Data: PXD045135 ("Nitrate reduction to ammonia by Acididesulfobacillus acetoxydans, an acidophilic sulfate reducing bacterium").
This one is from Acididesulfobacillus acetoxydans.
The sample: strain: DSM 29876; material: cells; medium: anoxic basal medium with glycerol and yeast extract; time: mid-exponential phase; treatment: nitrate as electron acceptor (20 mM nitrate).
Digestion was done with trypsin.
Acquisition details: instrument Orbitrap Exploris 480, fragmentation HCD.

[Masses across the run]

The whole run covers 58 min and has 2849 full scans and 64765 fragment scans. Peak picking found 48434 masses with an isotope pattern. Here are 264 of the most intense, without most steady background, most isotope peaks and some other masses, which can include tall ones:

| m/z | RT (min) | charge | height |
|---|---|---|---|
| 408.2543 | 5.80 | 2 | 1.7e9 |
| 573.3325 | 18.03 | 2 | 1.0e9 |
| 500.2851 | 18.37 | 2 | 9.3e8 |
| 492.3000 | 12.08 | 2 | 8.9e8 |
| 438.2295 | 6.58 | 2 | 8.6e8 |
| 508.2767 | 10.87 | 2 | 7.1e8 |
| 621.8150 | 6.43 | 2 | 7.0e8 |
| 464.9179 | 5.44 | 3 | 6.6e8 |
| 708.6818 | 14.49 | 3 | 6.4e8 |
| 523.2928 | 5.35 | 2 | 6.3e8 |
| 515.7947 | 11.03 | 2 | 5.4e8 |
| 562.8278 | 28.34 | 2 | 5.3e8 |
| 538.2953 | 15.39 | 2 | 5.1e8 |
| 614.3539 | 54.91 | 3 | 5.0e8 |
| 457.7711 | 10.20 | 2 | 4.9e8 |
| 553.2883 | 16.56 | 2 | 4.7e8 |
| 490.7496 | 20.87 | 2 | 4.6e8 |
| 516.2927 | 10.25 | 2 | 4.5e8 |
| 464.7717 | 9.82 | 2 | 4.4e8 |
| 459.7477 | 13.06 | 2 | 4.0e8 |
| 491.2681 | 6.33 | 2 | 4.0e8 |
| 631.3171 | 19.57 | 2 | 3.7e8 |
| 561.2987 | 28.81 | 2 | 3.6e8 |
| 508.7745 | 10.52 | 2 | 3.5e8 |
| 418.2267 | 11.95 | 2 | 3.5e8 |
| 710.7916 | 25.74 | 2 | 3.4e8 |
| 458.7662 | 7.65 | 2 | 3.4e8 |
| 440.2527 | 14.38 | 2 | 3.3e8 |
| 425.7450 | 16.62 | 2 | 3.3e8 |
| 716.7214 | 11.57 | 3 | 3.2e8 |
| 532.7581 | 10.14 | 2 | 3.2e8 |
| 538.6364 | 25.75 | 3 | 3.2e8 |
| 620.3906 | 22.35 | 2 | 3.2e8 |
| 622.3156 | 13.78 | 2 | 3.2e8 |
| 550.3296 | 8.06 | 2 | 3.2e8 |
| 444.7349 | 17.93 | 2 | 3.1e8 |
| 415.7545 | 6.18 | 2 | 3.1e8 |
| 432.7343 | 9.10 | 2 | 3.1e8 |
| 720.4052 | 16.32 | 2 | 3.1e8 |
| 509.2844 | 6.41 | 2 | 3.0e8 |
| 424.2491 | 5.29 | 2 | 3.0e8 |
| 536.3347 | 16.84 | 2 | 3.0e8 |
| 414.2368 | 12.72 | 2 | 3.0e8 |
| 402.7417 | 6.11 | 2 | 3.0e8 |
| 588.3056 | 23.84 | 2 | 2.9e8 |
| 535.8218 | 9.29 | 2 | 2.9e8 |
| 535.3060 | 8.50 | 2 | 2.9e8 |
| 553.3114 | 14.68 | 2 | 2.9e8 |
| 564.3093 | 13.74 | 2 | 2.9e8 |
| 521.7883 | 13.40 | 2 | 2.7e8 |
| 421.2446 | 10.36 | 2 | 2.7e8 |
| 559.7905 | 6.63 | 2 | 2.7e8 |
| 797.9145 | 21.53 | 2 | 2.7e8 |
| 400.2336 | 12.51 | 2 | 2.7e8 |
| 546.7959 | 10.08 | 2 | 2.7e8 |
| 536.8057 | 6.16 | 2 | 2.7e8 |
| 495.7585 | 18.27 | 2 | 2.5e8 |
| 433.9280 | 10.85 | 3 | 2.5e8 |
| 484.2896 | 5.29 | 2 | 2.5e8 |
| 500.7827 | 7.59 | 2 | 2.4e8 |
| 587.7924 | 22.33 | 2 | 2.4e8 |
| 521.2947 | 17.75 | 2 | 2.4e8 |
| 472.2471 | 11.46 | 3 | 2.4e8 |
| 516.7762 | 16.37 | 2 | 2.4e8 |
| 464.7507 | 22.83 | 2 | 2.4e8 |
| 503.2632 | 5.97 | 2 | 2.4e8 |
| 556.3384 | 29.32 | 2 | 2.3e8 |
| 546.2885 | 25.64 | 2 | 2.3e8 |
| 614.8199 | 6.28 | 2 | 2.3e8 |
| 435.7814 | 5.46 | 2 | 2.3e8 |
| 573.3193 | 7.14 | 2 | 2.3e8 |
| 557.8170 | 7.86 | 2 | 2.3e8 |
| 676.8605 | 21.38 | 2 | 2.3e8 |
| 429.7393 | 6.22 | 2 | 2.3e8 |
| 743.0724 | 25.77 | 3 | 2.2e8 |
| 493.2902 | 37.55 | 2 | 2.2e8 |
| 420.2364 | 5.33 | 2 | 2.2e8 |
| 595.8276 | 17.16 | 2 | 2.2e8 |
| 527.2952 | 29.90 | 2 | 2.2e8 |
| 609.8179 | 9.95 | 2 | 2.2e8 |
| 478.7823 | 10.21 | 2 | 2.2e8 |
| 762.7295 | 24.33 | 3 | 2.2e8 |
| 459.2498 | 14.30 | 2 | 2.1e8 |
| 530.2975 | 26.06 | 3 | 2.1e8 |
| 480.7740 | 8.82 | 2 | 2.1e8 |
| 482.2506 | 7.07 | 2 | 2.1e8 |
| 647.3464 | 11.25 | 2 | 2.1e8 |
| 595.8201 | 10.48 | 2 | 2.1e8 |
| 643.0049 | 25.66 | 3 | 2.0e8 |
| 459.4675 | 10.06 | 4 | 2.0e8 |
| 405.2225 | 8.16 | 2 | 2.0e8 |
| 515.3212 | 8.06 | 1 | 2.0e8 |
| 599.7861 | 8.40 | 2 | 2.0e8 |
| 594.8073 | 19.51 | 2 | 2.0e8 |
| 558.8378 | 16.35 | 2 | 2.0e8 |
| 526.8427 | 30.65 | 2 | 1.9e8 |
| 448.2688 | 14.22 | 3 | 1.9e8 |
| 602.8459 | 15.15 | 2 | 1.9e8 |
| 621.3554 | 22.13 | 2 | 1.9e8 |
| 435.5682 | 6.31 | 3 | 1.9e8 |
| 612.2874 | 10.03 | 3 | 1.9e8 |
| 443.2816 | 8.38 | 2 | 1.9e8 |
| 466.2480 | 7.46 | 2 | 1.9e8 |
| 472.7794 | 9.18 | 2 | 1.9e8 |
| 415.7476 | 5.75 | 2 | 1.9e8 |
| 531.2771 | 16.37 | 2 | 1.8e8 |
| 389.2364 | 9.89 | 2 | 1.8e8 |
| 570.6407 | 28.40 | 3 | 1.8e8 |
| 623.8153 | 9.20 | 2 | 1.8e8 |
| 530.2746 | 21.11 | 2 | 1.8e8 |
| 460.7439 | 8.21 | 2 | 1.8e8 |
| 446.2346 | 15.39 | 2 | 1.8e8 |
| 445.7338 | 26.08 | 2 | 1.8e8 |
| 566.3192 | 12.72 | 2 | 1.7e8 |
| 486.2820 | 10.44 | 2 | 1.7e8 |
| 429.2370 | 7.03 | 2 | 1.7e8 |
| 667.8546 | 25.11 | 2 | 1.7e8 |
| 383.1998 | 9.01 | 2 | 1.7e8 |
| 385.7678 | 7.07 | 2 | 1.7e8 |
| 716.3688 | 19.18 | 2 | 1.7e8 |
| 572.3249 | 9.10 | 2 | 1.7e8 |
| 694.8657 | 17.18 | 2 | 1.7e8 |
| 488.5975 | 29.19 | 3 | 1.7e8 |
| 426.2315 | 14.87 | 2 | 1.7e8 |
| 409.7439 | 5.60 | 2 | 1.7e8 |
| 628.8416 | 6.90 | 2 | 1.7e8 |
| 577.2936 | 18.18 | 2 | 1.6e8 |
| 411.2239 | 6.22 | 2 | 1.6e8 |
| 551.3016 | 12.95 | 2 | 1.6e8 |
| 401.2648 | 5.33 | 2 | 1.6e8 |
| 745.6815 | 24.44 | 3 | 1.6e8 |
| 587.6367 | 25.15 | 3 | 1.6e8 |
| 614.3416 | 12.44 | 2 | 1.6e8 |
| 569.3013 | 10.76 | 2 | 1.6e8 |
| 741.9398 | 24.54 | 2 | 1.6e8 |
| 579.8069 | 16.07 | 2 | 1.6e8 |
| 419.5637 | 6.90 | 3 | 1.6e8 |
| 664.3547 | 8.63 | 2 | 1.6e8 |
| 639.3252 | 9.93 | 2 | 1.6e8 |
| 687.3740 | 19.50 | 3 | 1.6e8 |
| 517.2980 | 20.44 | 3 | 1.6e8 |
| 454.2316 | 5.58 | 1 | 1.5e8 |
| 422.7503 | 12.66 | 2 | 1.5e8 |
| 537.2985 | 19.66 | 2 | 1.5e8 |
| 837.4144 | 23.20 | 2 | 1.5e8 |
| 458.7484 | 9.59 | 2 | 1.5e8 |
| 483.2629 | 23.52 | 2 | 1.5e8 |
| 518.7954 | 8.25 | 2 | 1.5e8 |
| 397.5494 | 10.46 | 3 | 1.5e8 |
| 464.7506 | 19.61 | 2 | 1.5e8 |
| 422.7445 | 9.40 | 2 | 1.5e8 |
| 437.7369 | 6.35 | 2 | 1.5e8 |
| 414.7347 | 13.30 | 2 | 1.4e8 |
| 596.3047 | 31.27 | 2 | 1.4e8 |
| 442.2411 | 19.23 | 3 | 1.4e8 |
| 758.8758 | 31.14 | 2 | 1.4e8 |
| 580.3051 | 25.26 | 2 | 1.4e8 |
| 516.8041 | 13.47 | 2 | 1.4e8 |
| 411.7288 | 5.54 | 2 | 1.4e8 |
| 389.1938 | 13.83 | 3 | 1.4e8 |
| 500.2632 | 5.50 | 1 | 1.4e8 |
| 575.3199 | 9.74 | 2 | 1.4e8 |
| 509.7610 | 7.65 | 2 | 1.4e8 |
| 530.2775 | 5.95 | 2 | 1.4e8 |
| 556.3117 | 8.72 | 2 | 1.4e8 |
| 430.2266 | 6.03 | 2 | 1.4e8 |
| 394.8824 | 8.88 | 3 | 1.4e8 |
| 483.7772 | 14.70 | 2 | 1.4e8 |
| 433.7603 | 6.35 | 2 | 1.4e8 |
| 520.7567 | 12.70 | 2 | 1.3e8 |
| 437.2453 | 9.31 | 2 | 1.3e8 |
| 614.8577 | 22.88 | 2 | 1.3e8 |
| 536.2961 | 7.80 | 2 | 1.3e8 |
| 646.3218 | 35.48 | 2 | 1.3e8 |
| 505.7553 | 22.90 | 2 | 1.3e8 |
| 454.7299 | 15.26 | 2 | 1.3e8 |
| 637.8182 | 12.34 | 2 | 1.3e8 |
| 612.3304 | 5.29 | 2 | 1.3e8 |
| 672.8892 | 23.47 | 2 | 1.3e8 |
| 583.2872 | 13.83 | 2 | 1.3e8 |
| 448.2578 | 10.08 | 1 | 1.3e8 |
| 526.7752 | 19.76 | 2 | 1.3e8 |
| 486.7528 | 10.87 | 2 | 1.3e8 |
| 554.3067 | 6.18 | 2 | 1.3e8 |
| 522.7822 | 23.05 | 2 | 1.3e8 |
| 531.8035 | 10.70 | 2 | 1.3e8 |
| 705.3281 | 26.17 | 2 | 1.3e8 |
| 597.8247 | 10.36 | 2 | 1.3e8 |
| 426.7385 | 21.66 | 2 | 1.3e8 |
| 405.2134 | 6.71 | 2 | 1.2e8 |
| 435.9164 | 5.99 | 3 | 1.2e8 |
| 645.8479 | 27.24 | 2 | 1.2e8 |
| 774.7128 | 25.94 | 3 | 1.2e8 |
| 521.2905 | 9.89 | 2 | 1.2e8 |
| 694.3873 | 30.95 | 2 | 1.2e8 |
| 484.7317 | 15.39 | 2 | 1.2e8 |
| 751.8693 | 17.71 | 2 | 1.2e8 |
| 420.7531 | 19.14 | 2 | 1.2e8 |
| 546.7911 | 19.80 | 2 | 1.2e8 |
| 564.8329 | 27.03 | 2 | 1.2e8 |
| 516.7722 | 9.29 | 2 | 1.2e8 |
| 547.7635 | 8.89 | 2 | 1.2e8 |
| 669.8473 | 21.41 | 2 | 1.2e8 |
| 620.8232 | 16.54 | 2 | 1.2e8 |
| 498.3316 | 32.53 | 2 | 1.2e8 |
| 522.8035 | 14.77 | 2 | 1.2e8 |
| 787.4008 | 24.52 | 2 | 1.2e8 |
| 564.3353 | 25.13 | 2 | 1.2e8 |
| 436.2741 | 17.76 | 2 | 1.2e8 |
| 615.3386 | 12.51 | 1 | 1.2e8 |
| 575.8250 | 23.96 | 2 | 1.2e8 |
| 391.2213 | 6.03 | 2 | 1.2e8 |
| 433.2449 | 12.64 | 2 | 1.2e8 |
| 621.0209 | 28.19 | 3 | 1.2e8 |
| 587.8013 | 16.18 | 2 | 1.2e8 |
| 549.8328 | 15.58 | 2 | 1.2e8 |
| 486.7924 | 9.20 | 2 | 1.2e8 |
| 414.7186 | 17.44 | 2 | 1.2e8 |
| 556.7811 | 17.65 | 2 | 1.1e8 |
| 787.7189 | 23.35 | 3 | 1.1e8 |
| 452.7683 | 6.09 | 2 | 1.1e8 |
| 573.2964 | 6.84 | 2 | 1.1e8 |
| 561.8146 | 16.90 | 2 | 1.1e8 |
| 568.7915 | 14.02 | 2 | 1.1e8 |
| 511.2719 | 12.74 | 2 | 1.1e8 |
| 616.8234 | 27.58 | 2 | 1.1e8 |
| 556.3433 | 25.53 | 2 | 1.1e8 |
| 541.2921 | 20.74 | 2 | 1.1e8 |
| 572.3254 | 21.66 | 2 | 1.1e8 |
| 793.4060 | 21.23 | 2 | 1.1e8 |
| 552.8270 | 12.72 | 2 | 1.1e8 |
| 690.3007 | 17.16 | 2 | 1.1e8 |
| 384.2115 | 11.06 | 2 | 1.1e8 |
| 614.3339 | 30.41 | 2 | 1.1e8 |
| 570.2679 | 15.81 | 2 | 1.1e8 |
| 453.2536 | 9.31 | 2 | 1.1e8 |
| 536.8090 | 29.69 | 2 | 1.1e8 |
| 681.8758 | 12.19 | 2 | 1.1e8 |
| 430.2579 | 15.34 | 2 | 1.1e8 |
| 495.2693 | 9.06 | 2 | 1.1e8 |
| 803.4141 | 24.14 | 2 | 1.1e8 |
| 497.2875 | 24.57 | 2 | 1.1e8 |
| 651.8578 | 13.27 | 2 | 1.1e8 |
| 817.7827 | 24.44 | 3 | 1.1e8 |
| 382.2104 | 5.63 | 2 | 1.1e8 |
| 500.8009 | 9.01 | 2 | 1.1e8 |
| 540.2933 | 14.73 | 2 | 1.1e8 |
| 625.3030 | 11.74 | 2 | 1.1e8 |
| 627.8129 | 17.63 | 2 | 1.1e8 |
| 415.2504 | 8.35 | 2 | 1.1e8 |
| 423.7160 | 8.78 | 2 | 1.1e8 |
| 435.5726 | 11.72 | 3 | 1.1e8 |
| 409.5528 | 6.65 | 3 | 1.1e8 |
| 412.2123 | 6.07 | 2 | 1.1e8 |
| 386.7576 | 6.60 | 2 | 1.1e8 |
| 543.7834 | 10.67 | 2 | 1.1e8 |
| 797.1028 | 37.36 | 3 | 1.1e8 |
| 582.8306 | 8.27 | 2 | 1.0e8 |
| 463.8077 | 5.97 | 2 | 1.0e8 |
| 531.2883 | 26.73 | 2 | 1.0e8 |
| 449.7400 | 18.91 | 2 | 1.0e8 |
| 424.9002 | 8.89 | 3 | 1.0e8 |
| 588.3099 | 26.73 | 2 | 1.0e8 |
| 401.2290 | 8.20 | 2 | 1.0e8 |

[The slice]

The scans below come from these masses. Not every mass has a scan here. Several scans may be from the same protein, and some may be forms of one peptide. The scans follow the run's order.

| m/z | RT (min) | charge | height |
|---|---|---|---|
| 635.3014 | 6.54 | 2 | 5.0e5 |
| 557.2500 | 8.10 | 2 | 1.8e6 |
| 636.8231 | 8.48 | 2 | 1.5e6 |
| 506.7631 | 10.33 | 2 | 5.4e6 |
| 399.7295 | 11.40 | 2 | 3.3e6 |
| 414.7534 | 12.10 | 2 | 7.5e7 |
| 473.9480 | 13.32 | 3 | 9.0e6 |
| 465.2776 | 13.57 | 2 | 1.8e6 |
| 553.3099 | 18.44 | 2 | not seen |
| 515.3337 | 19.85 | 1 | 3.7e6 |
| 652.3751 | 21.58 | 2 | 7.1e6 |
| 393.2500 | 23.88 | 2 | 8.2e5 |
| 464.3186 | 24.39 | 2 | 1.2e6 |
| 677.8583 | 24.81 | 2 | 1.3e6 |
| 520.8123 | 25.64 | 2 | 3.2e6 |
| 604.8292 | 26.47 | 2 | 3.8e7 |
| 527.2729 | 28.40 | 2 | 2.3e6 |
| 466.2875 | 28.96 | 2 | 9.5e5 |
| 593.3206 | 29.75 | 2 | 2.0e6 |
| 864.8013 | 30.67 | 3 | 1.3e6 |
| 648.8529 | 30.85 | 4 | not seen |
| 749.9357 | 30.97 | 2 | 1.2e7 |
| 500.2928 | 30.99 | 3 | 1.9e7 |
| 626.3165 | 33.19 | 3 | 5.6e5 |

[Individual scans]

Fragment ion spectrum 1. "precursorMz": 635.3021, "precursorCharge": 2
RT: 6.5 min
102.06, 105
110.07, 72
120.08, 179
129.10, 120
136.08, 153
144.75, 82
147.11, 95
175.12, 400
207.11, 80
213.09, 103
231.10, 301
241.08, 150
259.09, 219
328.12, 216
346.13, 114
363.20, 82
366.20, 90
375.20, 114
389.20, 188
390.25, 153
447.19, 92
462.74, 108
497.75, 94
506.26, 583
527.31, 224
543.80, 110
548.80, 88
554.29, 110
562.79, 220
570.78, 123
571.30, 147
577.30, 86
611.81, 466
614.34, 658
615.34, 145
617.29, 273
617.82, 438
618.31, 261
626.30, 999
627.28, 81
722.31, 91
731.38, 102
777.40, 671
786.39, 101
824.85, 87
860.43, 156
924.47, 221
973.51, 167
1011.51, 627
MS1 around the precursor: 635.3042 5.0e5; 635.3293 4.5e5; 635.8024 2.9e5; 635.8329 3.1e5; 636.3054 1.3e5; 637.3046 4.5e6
Proposed peptide: EESFYSHSKR
Match confidence: 0.99
From: Aldehyde oxidase and xanthine dehydrogenase, a/b hammerhead domain protein (DEACI_0281, A0A8S0W9Y3)
Identified fragments: y1 at 175.12; y3 at 390.25; y4 at 527.31; y5 at 614.34; y6 at 777.40; y6++ at 389.20; y7 at 924.47; y7++ at 462.74; y8 at 1011.51; y8++ at 506.26; y9++ at 570.78; b2 at 259.09; b3 at 346.13; b2-H2O at 241.08; b3-H2O at 328.12; a1 at 102.06; a2 at 231.10; p-H2O++ at 626.30; imm. H at 110.07; imm. F at 120.08; imm. Y at 136.08

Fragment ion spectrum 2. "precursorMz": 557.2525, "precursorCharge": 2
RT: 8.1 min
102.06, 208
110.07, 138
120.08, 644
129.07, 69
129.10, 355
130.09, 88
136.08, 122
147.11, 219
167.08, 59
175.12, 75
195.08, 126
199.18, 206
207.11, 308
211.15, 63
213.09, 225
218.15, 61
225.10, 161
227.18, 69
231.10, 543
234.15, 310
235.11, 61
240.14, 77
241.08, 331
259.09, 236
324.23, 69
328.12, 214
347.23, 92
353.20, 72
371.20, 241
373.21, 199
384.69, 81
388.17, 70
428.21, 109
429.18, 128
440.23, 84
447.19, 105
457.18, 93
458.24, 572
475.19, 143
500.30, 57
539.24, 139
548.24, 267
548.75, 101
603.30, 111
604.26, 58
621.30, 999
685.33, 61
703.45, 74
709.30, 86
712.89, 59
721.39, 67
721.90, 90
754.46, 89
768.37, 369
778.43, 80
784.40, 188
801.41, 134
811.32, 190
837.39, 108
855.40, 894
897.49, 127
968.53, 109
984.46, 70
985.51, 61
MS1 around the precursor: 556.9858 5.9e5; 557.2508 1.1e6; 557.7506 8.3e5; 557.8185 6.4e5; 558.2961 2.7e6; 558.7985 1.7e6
Relative to scan 1, the neutral mass is about 156.10 Da lighter. Recurring here: that scan's b2. Moved by the same mass: that scan's y3 to 234.15 (y2 here), y4 to 371.20 (y3 here), y5 to 458.24 (y4 here), y6 to 621.30 (y5 here), y7 to 768.37 (y6 here).
Proposed peptide: EESFYSHSK
Match confidence: 0.99
From: Aldehyde oxidase and xanthine dehydrogenase, a/b hammerhead domain protein (DEACI_0281, A0A8S0W9Y3)
Identified fragments: y1 at 147.11; y2 at 234.15; y3 at 371.20; y4 at 458.24; y5 at 621.30; y6 at 768.37; y6++ at 384.69; y7 at 855.40; y7++ at 428.21; b2 at 259.09; y1-H2O at 129.10; y1-NH3 at 130.09; y3-H2O at 353.20; y4-H2O at 440.23; y5-H2O at 603.30; y7-H2O at 837.39; b2-H2O at 241.08; b3-H2O at 328.12; a1 at 102.06; a2 at 231.10; p-H2O++ at 548.24; int. SF-CO at 207.11; int. SH at 225.10; int. SF at 235.11; int. YSH at 388.17; imm. H at 110.07; imm. F at 120.08; imm. Y at 136.08

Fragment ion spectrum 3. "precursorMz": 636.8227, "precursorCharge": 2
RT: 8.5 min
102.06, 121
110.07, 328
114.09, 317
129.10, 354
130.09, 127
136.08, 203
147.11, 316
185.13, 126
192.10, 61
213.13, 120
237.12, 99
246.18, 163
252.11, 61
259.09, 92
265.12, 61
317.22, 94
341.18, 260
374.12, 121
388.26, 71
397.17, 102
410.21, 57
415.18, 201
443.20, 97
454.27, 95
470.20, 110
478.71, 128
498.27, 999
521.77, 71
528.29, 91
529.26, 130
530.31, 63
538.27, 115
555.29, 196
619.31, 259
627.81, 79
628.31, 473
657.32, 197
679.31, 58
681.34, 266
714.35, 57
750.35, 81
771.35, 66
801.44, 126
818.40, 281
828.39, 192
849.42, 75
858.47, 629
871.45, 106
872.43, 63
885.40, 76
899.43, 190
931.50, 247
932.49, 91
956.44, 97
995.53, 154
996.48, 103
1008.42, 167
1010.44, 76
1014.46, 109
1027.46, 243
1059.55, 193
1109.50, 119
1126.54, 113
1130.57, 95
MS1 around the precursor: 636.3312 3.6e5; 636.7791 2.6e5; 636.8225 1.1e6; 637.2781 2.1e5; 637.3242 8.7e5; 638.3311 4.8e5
Proposed peptide: YNHGGELNAAVK
Match confidence: 0.99
From: C-terminal-processing peptidase S41A (DEACI_0327, A0A8S0X320)
Identified fragments: y1 at 147.11; y2 at 246.18; y3 at 317.22; y4 at 388.26; y8 at 801.44; y9 at 858.47; y10 at 995.53; y10++ at 498.27; y11++ at 555.29; b3 at 415.18; b7 at 771.35; b8 at 885.40; b8++ at 443.20; b9 at 956.44; b9++ at 478.71; b10 at 1027.46; b11 at 1126.54; y1-H2O at 129.10; y1-NH3 at 130.09; b3-H2O at 397.17; b9-NH3++ at 470.20; b10-NH3 at 1010.44; b11-NH3 at 1109.50; p-H2O++ at 627.81; p-NH3++ at 628.31; imm. E at 102.06; imm. H at 110.07; imm. Y at 136.08

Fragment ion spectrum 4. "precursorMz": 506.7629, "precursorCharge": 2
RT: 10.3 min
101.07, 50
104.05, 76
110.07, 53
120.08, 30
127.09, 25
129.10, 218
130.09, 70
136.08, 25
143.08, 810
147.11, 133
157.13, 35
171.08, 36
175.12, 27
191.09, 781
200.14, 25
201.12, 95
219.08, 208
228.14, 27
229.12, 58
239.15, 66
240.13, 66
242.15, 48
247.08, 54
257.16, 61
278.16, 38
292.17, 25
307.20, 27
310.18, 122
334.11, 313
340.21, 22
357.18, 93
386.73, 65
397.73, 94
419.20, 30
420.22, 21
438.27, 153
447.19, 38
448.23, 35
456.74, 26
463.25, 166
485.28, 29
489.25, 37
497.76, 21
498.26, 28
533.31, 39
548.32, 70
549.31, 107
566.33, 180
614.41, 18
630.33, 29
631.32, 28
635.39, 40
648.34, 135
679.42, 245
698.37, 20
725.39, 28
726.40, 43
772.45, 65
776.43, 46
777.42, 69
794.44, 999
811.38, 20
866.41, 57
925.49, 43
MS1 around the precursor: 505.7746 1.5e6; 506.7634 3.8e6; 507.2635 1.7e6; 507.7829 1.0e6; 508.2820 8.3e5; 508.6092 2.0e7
Proposed peptide: SMDIQKYK
Match confidence: 0.99
From: C-terminal-processing peptidase S41A (DEACI_0327, A0A8S0X320)
Identified fragments: y1 at 147.11; y2 at 310.18; y3 at 438.27; y4 at 566.33; y5 at 679.42; y5++ at 340.21; y6 at 794.44; y6++ at 397.73; y7 at 925.49; y7++ at 463.25; b2 at 219.08; b3 at 334.11; b4 at 447.19; b7 at 866.41; y1-H2O at 129.10; y1-NH3 at 130.09; y2-H2O at 292.17; y4-H2O at 548.32; y4-NH3 at 549.31; y6-H2O at 776.43; y6-NH3 at 777.42; a2 at 191.09; a4 at 419.20; p-H2O++ at 497.76; int. DI-CO at 201.12; int. DI at 229.12; int. IQ at 242.15; int. MD at 247.08; int. QK at 257.16; int. DIQ at 357.18; int. DIQK at 485.28; int. IQKY at 533.31; imm. Q at 101.07; imm. M at 104.05; imm. Y at 136.08

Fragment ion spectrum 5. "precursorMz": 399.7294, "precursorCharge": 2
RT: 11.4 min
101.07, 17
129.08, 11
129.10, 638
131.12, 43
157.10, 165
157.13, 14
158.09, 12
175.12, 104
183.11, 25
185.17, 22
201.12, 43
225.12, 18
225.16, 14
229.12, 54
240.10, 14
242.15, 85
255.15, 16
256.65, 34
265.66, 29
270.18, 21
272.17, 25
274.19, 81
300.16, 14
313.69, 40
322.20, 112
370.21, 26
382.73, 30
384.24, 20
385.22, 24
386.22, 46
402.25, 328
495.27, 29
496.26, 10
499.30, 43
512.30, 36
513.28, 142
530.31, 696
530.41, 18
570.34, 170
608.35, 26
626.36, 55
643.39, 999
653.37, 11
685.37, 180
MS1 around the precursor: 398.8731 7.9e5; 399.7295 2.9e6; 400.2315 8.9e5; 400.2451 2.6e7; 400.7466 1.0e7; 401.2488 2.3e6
Proposed peptide: LDALNPR
Match confidence: 0.99
From: 4-hydroxybenzoate polyprenyltransferase (DEACI_2409, A0A8S0WYZ2)
Identified fragments: y1 at 175.12; y2 at 272.17; y3 at 386.22; y4 at 499.30; y5 at 570.34; y6 at 685.37; b2 at 229.12; b3 at 300.16; y1-NH3 at 158.09; y2-NH3 at 255.15; a2 at 201.12
Probable second peptide in the scan: GVLQQVR [z=2] - b2 at 157.10; b3 at 270.18; y2 at 274.19; y3 at 402.25; y4 at 530.31; y5 at 643.39

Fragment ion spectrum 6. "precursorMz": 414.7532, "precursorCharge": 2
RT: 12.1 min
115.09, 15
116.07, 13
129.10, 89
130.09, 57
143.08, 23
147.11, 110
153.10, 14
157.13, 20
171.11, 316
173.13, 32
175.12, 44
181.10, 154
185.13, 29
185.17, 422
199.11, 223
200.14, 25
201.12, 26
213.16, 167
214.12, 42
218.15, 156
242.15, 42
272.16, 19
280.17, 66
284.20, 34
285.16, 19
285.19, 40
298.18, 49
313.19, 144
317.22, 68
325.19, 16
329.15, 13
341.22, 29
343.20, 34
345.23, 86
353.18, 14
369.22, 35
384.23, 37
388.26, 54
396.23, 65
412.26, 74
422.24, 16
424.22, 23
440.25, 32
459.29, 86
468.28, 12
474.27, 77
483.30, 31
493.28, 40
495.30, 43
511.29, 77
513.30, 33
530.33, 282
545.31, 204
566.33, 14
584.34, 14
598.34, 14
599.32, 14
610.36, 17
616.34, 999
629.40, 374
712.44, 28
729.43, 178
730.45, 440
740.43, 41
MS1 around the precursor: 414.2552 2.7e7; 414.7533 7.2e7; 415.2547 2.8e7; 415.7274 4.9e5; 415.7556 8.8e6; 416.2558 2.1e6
Proposed peptide: VLAAEGIR
Match confidence: 0.99
From: Probable transaldolase (tal, A0A8S0X336)
Identified fragments: y1 at 175.12; y3 at 345.23; y4 at 474.27; y5 at 545.31; y6 at 616.34; y7 at 729.43; b2 at 213.16; b3 at 284.20; y6-H2O at 598.34; y6-NH3 at 599.32; a2 at 185.17; int. AAEG at 329.15

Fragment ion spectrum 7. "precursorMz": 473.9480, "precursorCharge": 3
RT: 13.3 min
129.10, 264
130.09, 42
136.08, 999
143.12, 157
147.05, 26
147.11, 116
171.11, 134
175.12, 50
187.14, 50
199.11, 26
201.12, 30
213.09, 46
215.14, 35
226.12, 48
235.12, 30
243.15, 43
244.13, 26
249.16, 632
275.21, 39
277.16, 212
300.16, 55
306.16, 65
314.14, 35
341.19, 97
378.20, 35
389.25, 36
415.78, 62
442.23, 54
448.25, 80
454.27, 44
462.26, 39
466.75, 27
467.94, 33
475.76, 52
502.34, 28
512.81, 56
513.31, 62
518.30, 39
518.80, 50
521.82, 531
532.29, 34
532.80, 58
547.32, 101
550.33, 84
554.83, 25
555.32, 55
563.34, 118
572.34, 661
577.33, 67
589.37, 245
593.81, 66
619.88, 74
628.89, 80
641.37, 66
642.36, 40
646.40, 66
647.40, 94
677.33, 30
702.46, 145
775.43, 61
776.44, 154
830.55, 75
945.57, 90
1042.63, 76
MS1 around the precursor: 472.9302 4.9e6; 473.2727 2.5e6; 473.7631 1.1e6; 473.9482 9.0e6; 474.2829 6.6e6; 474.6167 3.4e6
Proposed peptide: YLTPDKISINKK
Match confidence: 0.99
From: C-terminal-processing peptidase S41A (DEACI_0327, A0A8S0X320)
Identified fragments: y1 at 147.11; y2 at 275.21; y3 at 389.25; y4 at 502.34; y5 at 589.37; y6 at 702.46; y7 at 830.55; y7++ at 415.78; y8 at 945.57; y9 at 1042.63; y9++ at 521.82; y10++ at 572.34; y11++ at 628.89; b2 at 277.16; b3 at 378.20; y1-H2O at 129.10; y1-NH3 at 130.09; y9-H2O++ at 512.81; y9-NH3++ at 513.31; y10-H2O++ at 563.34; y11-H2O++ at 619.88; a2 at 249.16; p-H2O+++ at 467.94; int. LT-CO at 187.14; int. TP at 199.11; int. IS at 201.12; int. PD at 213.09; int. LT at 215.14; int. NK at 243.15; int. DK at 244.13; int. TPD at 314.14; int. PDK at 341.19; int. TPDK at 442.23; int. PDKI at 454.27; imm. Y at 136.08
Probable second peptide in the scan: GIEVVTATR [z=2] - b2 at 171.11; y1 at 175.12; b3 at 300.16; y4 at 448.25; y5 at 547.32; y6 at 646.40; y7 at 775.43

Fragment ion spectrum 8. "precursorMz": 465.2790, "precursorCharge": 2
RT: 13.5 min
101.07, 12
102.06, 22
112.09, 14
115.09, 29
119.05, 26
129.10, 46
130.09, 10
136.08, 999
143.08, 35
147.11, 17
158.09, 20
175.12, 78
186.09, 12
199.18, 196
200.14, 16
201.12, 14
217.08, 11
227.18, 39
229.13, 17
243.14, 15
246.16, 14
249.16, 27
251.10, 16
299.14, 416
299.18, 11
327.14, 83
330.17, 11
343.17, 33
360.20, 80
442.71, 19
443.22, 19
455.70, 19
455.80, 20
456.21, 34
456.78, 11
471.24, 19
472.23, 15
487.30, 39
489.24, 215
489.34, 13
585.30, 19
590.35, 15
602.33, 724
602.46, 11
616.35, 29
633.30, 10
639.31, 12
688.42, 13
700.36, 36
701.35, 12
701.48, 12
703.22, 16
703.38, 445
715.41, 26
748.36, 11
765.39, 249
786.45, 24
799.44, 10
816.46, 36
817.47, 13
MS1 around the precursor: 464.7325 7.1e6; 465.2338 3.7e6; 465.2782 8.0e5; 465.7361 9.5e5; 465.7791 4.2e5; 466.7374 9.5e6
Proposed peptide: LISEIQAR
Match confidence: 0.99
From: tRNA dimethylallyltransferase (miaA, A0A8S0XXT5)
Identified fragments: y1 at 175.12; y2 at 246.16; y4 at 487.30; y5 at 616.35; y6 at 703.38; y7 at 816.46; b2 at 227.18; y1-NH3 at 158.09; y2-NH3 at 229.13; y7-NH3 at 799.44; a2 at 199.18; int. ISE at 330.17; imm. Q at 101.07; imm. E at 102.06; imm. R-NH3 at 112.09

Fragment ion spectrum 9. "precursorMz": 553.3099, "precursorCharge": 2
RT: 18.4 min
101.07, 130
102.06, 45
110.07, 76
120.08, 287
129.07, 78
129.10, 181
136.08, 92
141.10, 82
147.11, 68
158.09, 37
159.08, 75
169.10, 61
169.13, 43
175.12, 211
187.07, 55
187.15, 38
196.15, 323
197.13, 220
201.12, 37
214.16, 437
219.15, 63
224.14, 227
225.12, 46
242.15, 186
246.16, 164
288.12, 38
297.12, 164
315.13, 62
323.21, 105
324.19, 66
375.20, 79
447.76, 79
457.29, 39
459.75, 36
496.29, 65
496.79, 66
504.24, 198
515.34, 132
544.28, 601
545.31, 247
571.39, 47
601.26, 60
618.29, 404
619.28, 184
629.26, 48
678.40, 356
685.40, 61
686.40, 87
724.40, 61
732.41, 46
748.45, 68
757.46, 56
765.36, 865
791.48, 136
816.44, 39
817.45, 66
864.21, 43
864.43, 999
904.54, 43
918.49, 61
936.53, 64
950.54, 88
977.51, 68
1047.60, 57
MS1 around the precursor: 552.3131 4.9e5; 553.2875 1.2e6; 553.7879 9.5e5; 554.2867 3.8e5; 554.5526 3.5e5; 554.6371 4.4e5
Proposed peptide: EGQIYAVAVR
Match confidence: 0.90
From: Aldehyde oxidase and xanthine dehydrogenase, a/b hammerhead domain protein (DEACI_0281, A0A8S0W9Y3)
Identified fragments: y1 at 175.12; y5 at 515.34; y6 at 678.40; y7 at 791.48; b2 at 187.07; b3 at 315.13; y1-NH3 at 158.09; b3-H2O at 297.12; a1 at 102.06; a2 at 159.08; imm. Q at 101.07; imm. Y at 136.08
Probable second peptide in the scan: QIVFNEEAR [z=2] - b2 at 242.15; y2 at 246.16; y3 at 375.20; y4 at 504.24; y5 at 618.29; y6 at 765.36; y7 at 864.43; y8 at 977.51

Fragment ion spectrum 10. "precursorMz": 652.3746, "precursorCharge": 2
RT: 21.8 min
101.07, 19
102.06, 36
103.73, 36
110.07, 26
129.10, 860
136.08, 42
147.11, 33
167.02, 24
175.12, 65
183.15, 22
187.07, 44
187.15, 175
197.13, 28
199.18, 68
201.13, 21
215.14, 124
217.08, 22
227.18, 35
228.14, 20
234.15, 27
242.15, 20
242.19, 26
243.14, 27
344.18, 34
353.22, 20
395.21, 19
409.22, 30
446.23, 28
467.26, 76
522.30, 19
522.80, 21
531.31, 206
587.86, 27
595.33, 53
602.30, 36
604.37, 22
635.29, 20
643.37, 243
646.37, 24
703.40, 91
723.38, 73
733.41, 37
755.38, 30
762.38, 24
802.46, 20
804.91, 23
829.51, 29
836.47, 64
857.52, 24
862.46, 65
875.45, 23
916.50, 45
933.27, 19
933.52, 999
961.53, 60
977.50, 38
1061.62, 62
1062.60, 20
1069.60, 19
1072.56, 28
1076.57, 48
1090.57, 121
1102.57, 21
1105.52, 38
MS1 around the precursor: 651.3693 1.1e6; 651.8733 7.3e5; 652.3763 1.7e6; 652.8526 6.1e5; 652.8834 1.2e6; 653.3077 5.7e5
Proposed peptide: ELKPLQSLGYR
Match confidence: 0.99
From: tRNA dimethylallyltransferase (miaA, A0A8S0XXT5)
Identified fragments: y1 at 175.12; y3 at 395.21; y5 at 595.33; y6 at 723.38; y7 at 836.47; y8 at 933.52; y8++ at 467.26; y9 at 1061.62; y9++ at 531.31; y10++ at 587.86; b2 at 243.14; y8-NH3 at 916.50; y9-H2O++ at 522.30; y9-NH3++ at 522.80; b3-H2O at 353.22; a1 at 102.06; a2 at 215.14; p-H2O++ at 643.37; int. SL at 201.13; int. LK at 242.19; imm. Q at 101.07; imm. Y at 136.08
Probable second peptide in the scan: TIEVEEGTSLVK [z=2] - y1 at 147.11; b3 at 344.18; y6 at 604.37; y7 at 733.41; y8 at 862.46; y9 at 961.53; y10 at 1090.57

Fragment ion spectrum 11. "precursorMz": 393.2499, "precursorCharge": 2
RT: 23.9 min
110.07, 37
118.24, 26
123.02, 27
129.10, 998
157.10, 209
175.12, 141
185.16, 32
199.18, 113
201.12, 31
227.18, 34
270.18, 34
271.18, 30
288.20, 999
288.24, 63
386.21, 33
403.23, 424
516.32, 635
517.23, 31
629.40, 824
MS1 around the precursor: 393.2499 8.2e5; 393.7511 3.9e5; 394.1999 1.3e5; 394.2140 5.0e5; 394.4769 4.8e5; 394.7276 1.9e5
Proposed peptide: GVILDLR
Match confidence: 0.99
From: C-terminal-processing peptidase S41A (DEACI_0327, A0A8S0X320)
Identified fragments: y1 at 175.12; y2 at 288.20; y3 at 403.23; y4 at 516.32; y5 at 629.40; b2 at 157.10; b3 at 270.18; y3-NH3 at 386.21; a2 at 129.10; int. IL-CO at 199.18; int. IL at 227.18

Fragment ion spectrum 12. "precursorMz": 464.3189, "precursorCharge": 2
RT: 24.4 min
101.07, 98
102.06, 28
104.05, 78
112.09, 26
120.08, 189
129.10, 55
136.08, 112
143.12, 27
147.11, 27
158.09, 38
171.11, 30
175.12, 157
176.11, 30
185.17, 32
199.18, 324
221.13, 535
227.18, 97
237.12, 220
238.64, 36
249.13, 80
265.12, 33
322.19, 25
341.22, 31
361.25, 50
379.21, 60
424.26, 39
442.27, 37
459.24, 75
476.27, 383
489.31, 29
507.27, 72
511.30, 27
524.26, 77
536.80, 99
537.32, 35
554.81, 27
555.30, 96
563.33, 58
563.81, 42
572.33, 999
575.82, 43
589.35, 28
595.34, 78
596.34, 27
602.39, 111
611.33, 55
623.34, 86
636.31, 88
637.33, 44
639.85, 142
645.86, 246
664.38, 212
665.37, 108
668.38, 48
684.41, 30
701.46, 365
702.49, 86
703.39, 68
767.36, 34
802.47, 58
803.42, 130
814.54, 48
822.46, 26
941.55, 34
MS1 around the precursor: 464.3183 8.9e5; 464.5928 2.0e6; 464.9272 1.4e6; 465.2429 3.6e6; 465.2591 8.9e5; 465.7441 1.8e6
Proposed peptide: LIVLQTIK
Match confidence: 0.99
From: C-terminal-processing peptidase S41A (DEACI_0327, A0A8S0X320)
Identified fragments: y1 at 147.11; y3 at 361.25; y4 at 489.31; y5 at 602.39; y6 at 701.46; y7 at 814.54; b2 at 227.18; y1-H2O at 129.10; a2 at 199.18; imm. Q at 101.07
Probable second peptide in the scan: RFYGVMEGQFR [z=3] - y1 at 175.12; y2 at 322.19; y4 at 507.27; b4 at 524.26; b5 at 623.34; y5 at 636.31; y6 at 767.36

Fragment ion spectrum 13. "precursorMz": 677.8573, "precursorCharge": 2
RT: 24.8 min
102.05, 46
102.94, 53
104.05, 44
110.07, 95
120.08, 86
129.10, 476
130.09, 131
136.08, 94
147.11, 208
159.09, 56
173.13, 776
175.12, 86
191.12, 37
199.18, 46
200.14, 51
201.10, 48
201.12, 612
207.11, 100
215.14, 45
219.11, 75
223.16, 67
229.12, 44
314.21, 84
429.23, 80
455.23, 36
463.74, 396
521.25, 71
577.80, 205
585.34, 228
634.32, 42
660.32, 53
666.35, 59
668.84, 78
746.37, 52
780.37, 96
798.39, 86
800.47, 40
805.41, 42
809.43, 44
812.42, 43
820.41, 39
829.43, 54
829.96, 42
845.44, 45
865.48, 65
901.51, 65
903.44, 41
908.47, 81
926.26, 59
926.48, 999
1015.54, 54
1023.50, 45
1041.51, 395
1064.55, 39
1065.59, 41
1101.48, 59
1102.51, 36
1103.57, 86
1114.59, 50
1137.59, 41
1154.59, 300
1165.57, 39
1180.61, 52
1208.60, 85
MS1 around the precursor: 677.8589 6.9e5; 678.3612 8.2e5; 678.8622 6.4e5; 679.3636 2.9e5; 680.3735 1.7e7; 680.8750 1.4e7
Proposed peptide: SLLDPYRFSEK
Match confidence: 0.99
From: tRNA dimethylallyltransferase (miaA, A0A8S0XXT5)
Identified fragments: y1 at 147.11; y5 at 666.35; y6 at 829.43; y7 at 926.48; y7++ at 463.74; y8 at 1041.51; y8++ at 521.25; y9 at 1154.59; y9++ at 577.80; b2 at 201.12; b3 at 314.21; b4 at 429.23; b10 at 1208.60; y1-H2O at 129.10; y1-NH3 at 130.09; y7-H2O at 908.47; y7-NH3++ at 455.23; y8-H2O at 1023.50; a2 at 173.13; a10 at 1180.61; p-H2O++ at 668.84; int. LD at 229.12; int. PYRFSE at 780.37; imm. E at 102.05; imm. F at 120.08; imm. Y at 136.08

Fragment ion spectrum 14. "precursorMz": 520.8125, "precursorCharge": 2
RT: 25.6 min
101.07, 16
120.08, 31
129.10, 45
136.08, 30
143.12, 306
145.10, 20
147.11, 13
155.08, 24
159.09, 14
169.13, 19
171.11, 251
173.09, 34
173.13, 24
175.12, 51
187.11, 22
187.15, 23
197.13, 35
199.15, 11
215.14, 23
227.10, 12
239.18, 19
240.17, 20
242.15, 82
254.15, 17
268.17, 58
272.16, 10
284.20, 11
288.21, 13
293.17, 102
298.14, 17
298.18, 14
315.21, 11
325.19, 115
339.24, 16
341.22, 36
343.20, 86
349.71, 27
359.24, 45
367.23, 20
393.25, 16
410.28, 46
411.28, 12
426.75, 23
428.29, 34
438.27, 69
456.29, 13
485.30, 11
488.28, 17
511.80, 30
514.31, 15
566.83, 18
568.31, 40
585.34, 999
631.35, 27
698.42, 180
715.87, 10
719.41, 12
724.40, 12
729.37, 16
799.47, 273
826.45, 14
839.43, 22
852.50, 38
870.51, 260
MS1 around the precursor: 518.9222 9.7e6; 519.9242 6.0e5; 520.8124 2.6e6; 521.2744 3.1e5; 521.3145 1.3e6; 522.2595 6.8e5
Proposed peptide: GLATLPEALR
Match confidence: 0.99
From: tRNA dimethylallyltransferase (miaA, A0A8S0XXT5)
Identified fragments: y1 at 175.12; y2 at 288.21; y3 at 359.24; y4 at 488.28; y5 at 585.34; y5++ at 293.17; y6 at 698.42; y6++ at 349.71; y7 at 799.47; y8 at 870.51; b2 at 171.11; b3 at 242.15; b4 at 343.20; b5 at 456.29; y5-NH3 at 568.31; y8-H2O at 852.50; y8-H2O++ at 426.75; b4-H2O at 325.19; b5-H2O at 438.27; a2 at 143.12; a4 at 315.21; a5 at 428.29; p-H2O++ at 511.80; int. AT-CO at 145.10; int. AT-H2O at 155.08; int. AT at 173.09; int. TL-CO at 187.15; int. TL-H2O at 197.13; int. TL at 215.14; int. PE at 227.10; int. PEA at 298.14

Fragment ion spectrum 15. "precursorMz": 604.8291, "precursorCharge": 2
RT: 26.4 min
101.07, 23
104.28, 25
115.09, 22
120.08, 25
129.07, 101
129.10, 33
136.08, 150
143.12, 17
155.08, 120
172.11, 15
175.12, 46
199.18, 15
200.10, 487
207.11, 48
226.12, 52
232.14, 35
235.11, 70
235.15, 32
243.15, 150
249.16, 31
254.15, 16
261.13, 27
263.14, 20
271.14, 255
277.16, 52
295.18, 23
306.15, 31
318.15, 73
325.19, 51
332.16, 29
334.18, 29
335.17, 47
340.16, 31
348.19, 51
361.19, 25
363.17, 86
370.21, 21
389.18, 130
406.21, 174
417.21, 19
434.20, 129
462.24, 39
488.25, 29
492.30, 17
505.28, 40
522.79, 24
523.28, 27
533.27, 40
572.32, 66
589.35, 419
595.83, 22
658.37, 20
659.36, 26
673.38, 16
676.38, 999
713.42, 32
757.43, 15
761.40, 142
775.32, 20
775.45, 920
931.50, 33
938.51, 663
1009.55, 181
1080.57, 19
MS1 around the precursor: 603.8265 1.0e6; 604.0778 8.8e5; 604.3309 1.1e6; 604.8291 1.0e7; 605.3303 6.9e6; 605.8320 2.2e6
Proposed peptide: AGAAYVSPFLGR
Match confidence: 0.99
From: Probable transaldolase (tal, A0A8S0X336)
Identified fragments: y1 at 175.12; y2 at 232.14; y4 at 492.30; y5 at 589.35; y6 at 676.38; y7 at 775.45; y8 at 938.51; y9 at 1009.55; y9++ at 505.28; b2 at 129.07; b3 at 200.10; b4 at 271.14; b5 at 434.20; b6 at 533.27; y5-NH3 at 572.32; y6-H2O at 658.37; y6-NH3 at 659.36; y7-H2O at 757.43; a2 at 101.07; a3 at 172.11; a4 at 243.15; a5 at 406.21; int. AY-CO at 207.11; int. AY at 235.11; int. YV-CO at 235.15; int. YV at 263.14; int. AAY at 306.15; int. SPF at 332.16; int. AYV at 334.18; int. GAAY at 363.17; imm. F at 120.08; imm. Y at 136.08

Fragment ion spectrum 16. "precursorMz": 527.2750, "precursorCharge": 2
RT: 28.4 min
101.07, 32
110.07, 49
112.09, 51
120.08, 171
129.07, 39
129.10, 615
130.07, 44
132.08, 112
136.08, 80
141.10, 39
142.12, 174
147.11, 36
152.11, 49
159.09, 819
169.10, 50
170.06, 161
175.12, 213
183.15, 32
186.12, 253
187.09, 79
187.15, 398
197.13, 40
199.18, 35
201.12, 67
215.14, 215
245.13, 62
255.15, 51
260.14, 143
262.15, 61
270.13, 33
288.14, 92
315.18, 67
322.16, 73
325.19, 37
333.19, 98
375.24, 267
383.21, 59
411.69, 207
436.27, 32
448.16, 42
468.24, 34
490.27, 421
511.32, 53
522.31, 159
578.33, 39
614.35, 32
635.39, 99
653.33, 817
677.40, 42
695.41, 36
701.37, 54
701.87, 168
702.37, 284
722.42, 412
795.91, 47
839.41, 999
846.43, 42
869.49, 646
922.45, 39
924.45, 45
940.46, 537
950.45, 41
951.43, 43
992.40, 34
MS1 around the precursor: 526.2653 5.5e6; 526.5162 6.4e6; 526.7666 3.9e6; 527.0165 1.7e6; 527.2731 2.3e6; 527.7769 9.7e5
Proposed peptide: ITWYDISR
Match confidence: 0.99
From: tRNA dimethylallyltransferase (miaA, A0A8S0XXT5)
Identified fragments: y1 at 175.12; y2 at 262.15; y3 at 375.24; y4 at 490.27; y5 at 653.33; y6 at 839.41; y7 at 940.46; b2 at 215.14; y2-NH3 at 245.13; y6-NH3++ at 411.69; y7-H2O at 922.45; b2-H2O at 197.13; b3-H2O at 383.21; a2 at 187.15; int. IS at 201.12; int. TW-CO at 260.14; int. TW-H2O at 270.13; int. TW at 288.14; imm. R-NH3 at 112.09; imm. Y at 136.08; imm. W at 159.09
Probable second peptide in the scan: GKFSLSFLR [z=2] - b2 at 186.12; b3 at 333.19; y4 at 522.31; y5 at 635.39; y6 at 722.42; y7 at 869.49

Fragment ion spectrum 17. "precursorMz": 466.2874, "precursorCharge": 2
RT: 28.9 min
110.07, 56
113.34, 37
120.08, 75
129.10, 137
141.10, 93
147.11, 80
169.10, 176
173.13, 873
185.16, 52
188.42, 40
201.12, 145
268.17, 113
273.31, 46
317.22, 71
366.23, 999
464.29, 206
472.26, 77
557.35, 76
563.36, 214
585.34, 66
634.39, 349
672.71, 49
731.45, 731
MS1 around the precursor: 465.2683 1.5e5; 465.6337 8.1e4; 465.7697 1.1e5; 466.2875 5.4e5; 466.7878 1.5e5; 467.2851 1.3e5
Proposed peptide: SIPAVFGLK
Match confidence: 0.99
From: 4-hydroxybenzoate polyprenyltransferase (DEACI_2409, A0A8S0WYZ2)
Identified fragments: y1 at 147.11; y3 at 317.22; y4 at 464.29; y5 at 563.36; y6 at 634.39; y7 at 731.45; y7++ at 366.23; b2 at 201.12; y1-H2O at 129.10; a2 at 173.13; int. PA-CO at 141.10; int. PA at 169.10; int. PAV at 268.17; int. PAVFG at 472.26; int. PAVFGL at 585.34; imm. F at 120.08

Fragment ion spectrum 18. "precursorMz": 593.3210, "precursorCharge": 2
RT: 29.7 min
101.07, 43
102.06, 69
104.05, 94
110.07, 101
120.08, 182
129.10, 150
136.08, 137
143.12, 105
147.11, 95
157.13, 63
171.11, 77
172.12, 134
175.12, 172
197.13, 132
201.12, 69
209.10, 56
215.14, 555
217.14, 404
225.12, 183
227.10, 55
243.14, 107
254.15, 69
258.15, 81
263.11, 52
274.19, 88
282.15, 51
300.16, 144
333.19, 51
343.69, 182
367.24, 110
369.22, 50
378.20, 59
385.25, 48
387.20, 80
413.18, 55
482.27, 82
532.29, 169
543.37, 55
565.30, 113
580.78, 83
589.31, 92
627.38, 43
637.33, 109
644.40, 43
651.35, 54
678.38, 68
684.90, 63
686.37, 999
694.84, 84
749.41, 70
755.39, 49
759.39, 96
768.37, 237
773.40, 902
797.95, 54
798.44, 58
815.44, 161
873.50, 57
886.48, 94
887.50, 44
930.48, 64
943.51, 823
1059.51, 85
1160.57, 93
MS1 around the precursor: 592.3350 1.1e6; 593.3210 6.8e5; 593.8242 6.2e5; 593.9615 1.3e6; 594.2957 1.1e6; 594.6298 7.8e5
Proposed peptide: ELGLSPWEVR
Match confidence: 0.99
From: Aldehyde oxidase and xanthine dehydrogenase, a/b hammerhead domain protein (DEACI_0281, A0A8S0W9Y3)
Identified fragments: y1 at 175.12; y2 at 274.19; y4 at 589.31; y5 at 686.37; y5++ at 343.69; y6 at 773.40; y6++ at 387.20; y7 at 886.48; y8 at 943.51; b2 at 243.14; b3 at 300.16; y6-H2O at 755.39; y6-H2O++ at 378.20; b2-H2O at 225.12; b3-H2O at 282.15; b5-H2O at 482.27; a1 at 102.06; a2 at 215.14; int. LG-CO at 143.12; int. LG at 171.11; int. LS at 201.12; int. GLS at 258.15; int. PWE at 413.18
Probable second peptide in the scan: MIFDLTEDHIMMRK [z=3] - y1 at 147.11; y4 at 565.30; y5 at 678.38; y6 at 815.44; y8 at 1059.51

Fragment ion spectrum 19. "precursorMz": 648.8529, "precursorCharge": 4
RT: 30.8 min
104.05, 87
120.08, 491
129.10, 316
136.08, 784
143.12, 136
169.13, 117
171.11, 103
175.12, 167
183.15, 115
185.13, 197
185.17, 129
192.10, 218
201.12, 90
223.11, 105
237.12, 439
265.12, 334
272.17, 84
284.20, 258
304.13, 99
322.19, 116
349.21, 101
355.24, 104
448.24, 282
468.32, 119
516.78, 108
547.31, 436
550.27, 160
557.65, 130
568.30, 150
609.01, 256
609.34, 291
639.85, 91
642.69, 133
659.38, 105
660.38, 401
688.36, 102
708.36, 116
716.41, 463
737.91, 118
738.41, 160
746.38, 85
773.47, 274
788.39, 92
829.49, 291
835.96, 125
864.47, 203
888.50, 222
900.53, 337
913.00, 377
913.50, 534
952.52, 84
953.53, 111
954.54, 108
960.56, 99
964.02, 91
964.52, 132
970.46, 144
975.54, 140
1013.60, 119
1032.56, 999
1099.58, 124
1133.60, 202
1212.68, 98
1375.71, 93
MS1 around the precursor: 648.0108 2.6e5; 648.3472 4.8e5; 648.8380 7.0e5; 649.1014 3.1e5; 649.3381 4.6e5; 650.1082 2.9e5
Proposed peptide: VASYFVTPGPVVYIVDKDGHVTTK
Match confidence: 0.90
From: C-terminal-processing peptidase S41A (DEACI_0327, A0A8S0X320)
Identified fragments: y3 at 349.21; y10 at 1099.58; y11 at 1212.68; y12 at 1375.71; y12++ at 688.36; y13++ at 737.91; y15++ at 835.96; y15+++ at 557.65; y16++ at 864.47; y17++ at 913.00; y17+++ at 609.01; y18+++ at 642.69; b2 at 171.11; y1-H2O at 129.10; b5-H2O at 550.27; a2 at 143.12; imm. F at 120.08; imm. Y at 136.08; y13++ isotope at 738.41; y17++ isotope at 913.50
Probable second peptide in the scan: YTGSDLLVAMAR [z=2] - y1 at 175.12; b2 at 265.12; y4 at 448.24; y5 at 547.31; y8 at 888.50; y9 at 975.54; y10 at 1032.56

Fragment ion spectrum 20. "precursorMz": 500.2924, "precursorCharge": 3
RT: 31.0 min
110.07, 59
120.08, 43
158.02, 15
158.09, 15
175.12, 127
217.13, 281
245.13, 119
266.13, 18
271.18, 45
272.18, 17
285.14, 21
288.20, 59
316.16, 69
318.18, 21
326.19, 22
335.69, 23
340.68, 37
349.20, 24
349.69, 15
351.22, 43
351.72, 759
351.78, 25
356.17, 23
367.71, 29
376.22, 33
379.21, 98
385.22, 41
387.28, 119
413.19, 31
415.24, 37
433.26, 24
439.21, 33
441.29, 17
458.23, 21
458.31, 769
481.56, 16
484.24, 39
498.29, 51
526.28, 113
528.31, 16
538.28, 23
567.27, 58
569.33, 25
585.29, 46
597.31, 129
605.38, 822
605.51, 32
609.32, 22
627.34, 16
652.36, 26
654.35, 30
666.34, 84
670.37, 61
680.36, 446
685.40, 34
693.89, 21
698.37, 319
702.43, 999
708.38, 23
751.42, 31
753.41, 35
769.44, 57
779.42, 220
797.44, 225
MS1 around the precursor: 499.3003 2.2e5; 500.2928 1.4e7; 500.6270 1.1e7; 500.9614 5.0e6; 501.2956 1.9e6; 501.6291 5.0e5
Proposed peptide: LGAHFATVPFAVLR
Match confidence: 0.99
From: Probable transaldolase (tal, A0A8S0X336)
Identified fragments: y1 at 175.12; y2 at 288.20; y3 at 387.28; y4 at 458.31; y5 at 605.38; y6 at 702.43; y6++ at 351.72; b4 at 379.21; b5 at 526.28; b6 at 597.31; b7 at 698.37; b7++ at 349.69; b8 at 797.44; y1-NH3 at 158.09; y2-NH3 at 271.18; y4-NH3 at 441.29; y6-NH3 at 685.40; b7-H2O at 680.36; b7-H2O++ at 340.68; b8-H2O at 779.42; a4 at 351.22; a5 at 498.29; a6 at 569.33; a7 at 670.37; a8 at 769.44; int. PF-CO at 217.13; int. PF at 245.13; int. GAH at 266.13; int. HF at 285.14; int. PFA at 316.16; int. FAV at 318.18; int. AHF at 356.17; int. GAHF at 413.19; int. VPFA at 415.24; imm. H at 110.07; imm. F at 120.08

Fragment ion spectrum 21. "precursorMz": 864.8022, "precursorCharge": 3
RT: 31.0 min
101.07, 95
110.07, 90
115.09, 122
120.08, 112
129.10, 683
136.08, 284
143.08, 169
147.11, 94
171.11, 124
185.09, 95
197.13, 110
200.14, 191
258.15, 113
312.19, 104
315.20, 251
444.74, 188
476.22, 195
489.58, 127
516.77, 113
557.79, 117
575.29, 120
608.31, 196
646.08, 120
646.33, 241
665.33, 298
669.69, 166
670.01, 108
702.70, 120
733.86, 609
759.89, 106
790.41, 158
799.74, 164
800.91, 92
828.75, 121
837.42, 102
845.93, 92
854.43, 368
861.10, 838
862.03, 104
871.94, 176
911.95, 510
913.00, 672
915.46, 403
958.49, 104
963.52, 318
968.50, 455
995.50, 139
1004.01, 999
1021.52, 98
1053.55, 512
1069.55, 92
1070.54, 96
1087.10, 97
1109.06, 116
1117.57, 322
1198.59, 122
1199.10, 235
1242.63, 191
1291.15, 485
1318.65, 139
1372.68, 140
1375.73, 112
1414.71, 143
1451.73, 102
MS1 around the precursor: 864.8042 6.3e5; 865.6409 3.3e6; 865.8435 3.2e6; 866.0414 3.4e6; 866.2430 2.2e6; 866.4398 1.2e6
Same neutral mass as scan 19, in a different charge state and at about the same time. The peaks in common include scan 19's b2, y12 and y17++.
Proposed peptide: VASYFVTPGPVVYIVDKDGHVTTK
Match confidence: 0.90
From: C-terminal-processing peptidase S41A (DEACI_0327, A0A8S0X320)
Identified fragments: y1 at 147.11; y12 at 1375.73; y17++ at 913.00; y18++ at 963.52; b2 at 171.11; b3 at 258.15; y1-H2O at 129.10; imm. H at 110.07; imm. F at 120.08; imm. Y at 136.08

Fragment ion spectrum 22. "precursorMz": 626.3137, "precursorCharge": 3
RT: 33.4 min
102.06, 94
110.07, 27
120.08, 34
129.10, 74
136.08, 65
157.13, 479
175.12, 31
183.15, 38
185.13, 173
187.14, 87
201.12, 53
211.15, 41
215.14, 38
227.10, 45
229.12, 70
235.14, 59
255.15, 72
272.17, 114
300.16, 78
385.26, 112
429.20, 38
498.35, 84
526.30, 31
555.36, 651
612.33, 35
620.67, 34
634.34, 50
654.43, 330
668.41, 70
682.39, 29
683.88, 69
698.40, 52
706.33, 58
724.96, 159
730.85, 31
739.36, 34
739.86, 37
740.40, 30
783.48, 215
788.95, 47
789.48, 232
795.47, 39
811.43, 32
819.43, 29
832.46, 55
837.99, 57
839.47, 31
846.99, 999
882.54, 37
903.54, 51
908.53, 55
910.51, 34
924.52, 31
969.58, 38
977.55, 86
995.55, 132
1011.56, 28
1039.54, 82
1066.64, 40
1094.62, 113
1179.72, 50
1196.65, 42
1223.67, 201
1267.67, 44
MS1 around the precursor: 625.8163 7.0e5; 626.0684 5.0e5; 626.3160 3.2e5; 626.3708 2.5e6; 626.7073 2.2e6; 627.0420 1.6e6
Proposed peptide: unassigned

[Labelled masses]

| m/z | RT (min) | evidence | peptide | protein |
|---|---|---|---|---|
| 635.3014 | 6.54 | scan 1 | EESFYSHSKR | Aldehyde oxidase and xanthine dehydrogenase, a/b hammerhead domain protein (A0A8S0W9Y3) |
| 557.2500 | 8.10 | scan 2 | EESFYSHSK | Aldehyde oxidase and xanthine dehydrogenase, a/b hammerhead domain protein (A0A8S0W9Y3) |
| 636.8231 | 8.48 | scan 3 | YNHGGELNAAVK | C-terminal-processing peptidase S41A (A0A8S0X320) |
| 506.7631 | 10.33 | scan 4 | SMDIQKYK | C-terminal-processing peptidase S41A (A0A8S0X320) |
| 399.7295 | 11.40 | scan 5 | LDALNPR | 4-hydroxybenzoate polyprenyltransferase (A0A8S0WYZ2) |
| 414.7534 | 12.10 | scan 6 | VLAAEGIR | tal |
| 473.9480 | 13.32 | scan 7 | YLTPDKISINKK | C-terminal-processing peptidase S41A (A0A8S0X320) |
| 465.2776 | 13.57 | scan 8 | LISEIQAR | miaA |
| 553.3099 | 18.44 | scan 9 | EGQIYAVAVR | Aldehyde oxidase and xanthine dehydrogenase, a/b hammerhead domain protein (A0A8S0W9Y3) |
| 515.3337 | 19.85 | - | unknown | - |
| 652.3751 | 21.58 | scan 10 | ELKPLQSLGYR | miaA |
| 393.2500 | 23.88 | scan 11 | GVILDLR | C-terminal-processing peptidase S41A (A0A8S0X320) |
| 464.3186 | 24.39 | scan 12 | LIVLQTIK | C-terminal-processing peptidase S41A (A0A8S0X320) |
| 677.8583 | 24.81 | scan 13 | SLLDPYRFSEK | miaA |
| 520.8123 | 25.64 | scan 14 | GLATLPEALR | miaA |
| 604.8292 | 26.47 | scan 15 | AGAAYVSPFLGR | tal |
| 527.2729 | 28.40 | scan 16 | ITWYDISR | miaA |
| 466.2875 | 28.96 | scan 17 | SIPAVFGLK | 4-hydroxybenzoate polyprenyltransferase (A0A8S0WYZ2) |
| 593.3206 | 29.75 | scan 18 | ELGLSPWEVR | Aldehyde oxidase and xanthine dehydrogenase, a/b hammerhead domain protein (A0A8S0W9Y3) |
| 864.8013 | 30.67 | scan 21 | VASYFVTPGPVVYIVDKDGHVTTK | C-terminal-processing peptidase S41A (A0A8S0X320) |
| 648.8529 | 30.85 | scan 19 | VASYFVTPGPVVYIVDKDGHVTTK | C-terminal-processing peptidase S41A (A0A8S0X320) |
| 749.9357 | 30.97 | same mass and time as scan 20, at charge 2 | LGAHFATVPFAVLR | tal |
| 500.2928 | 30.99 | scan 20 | LGAHFATVPFAVLR | tal |
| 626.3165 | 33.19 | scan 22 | unknown | - |

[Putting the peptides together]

- Scans 1, 2, 9 and 18: 4 peptides of Aldehyde oxidase and xanthine dehydrogenase, a/b hammerhead domain protein (DEACI_0281, A0A8S0W9Y3). These scans cover residues 35-44, 273-282 and 376-385 of its 425 residues.
- Scans 3, 4, 7, 11, 12, 19 and 21: 6 peptides of C-terminal-processing peptidase S41A (DEACI_0327, A0A8S0X320). These scans cover residues 113-120, 223-273 and 341-352 of its 394 residues.
- Scans 5 and 17: 2 peptides of 4-hydroxybenzoate polyprenyltransferase (DEACI_2409, A0A8S0WYZ2). These scans cover residues 65-71 and 193-201 of its 285 residues.
- Scans 6, 15 and 20: 3 peptides of Probable transaldolase (tal, A0A8S0X336). These scans cover residues 96-103, 121-132 and 177-190 of its 215 residues.
- Scans 8, 10, 13, 14 and 16: 5 peptides of tRNA dimethylallyltransferase (miaA, A0A8S0XXT5). These scans cover residues 83-90, 106-116, 235-245, 253-262 and 285-292 of its 314 residues.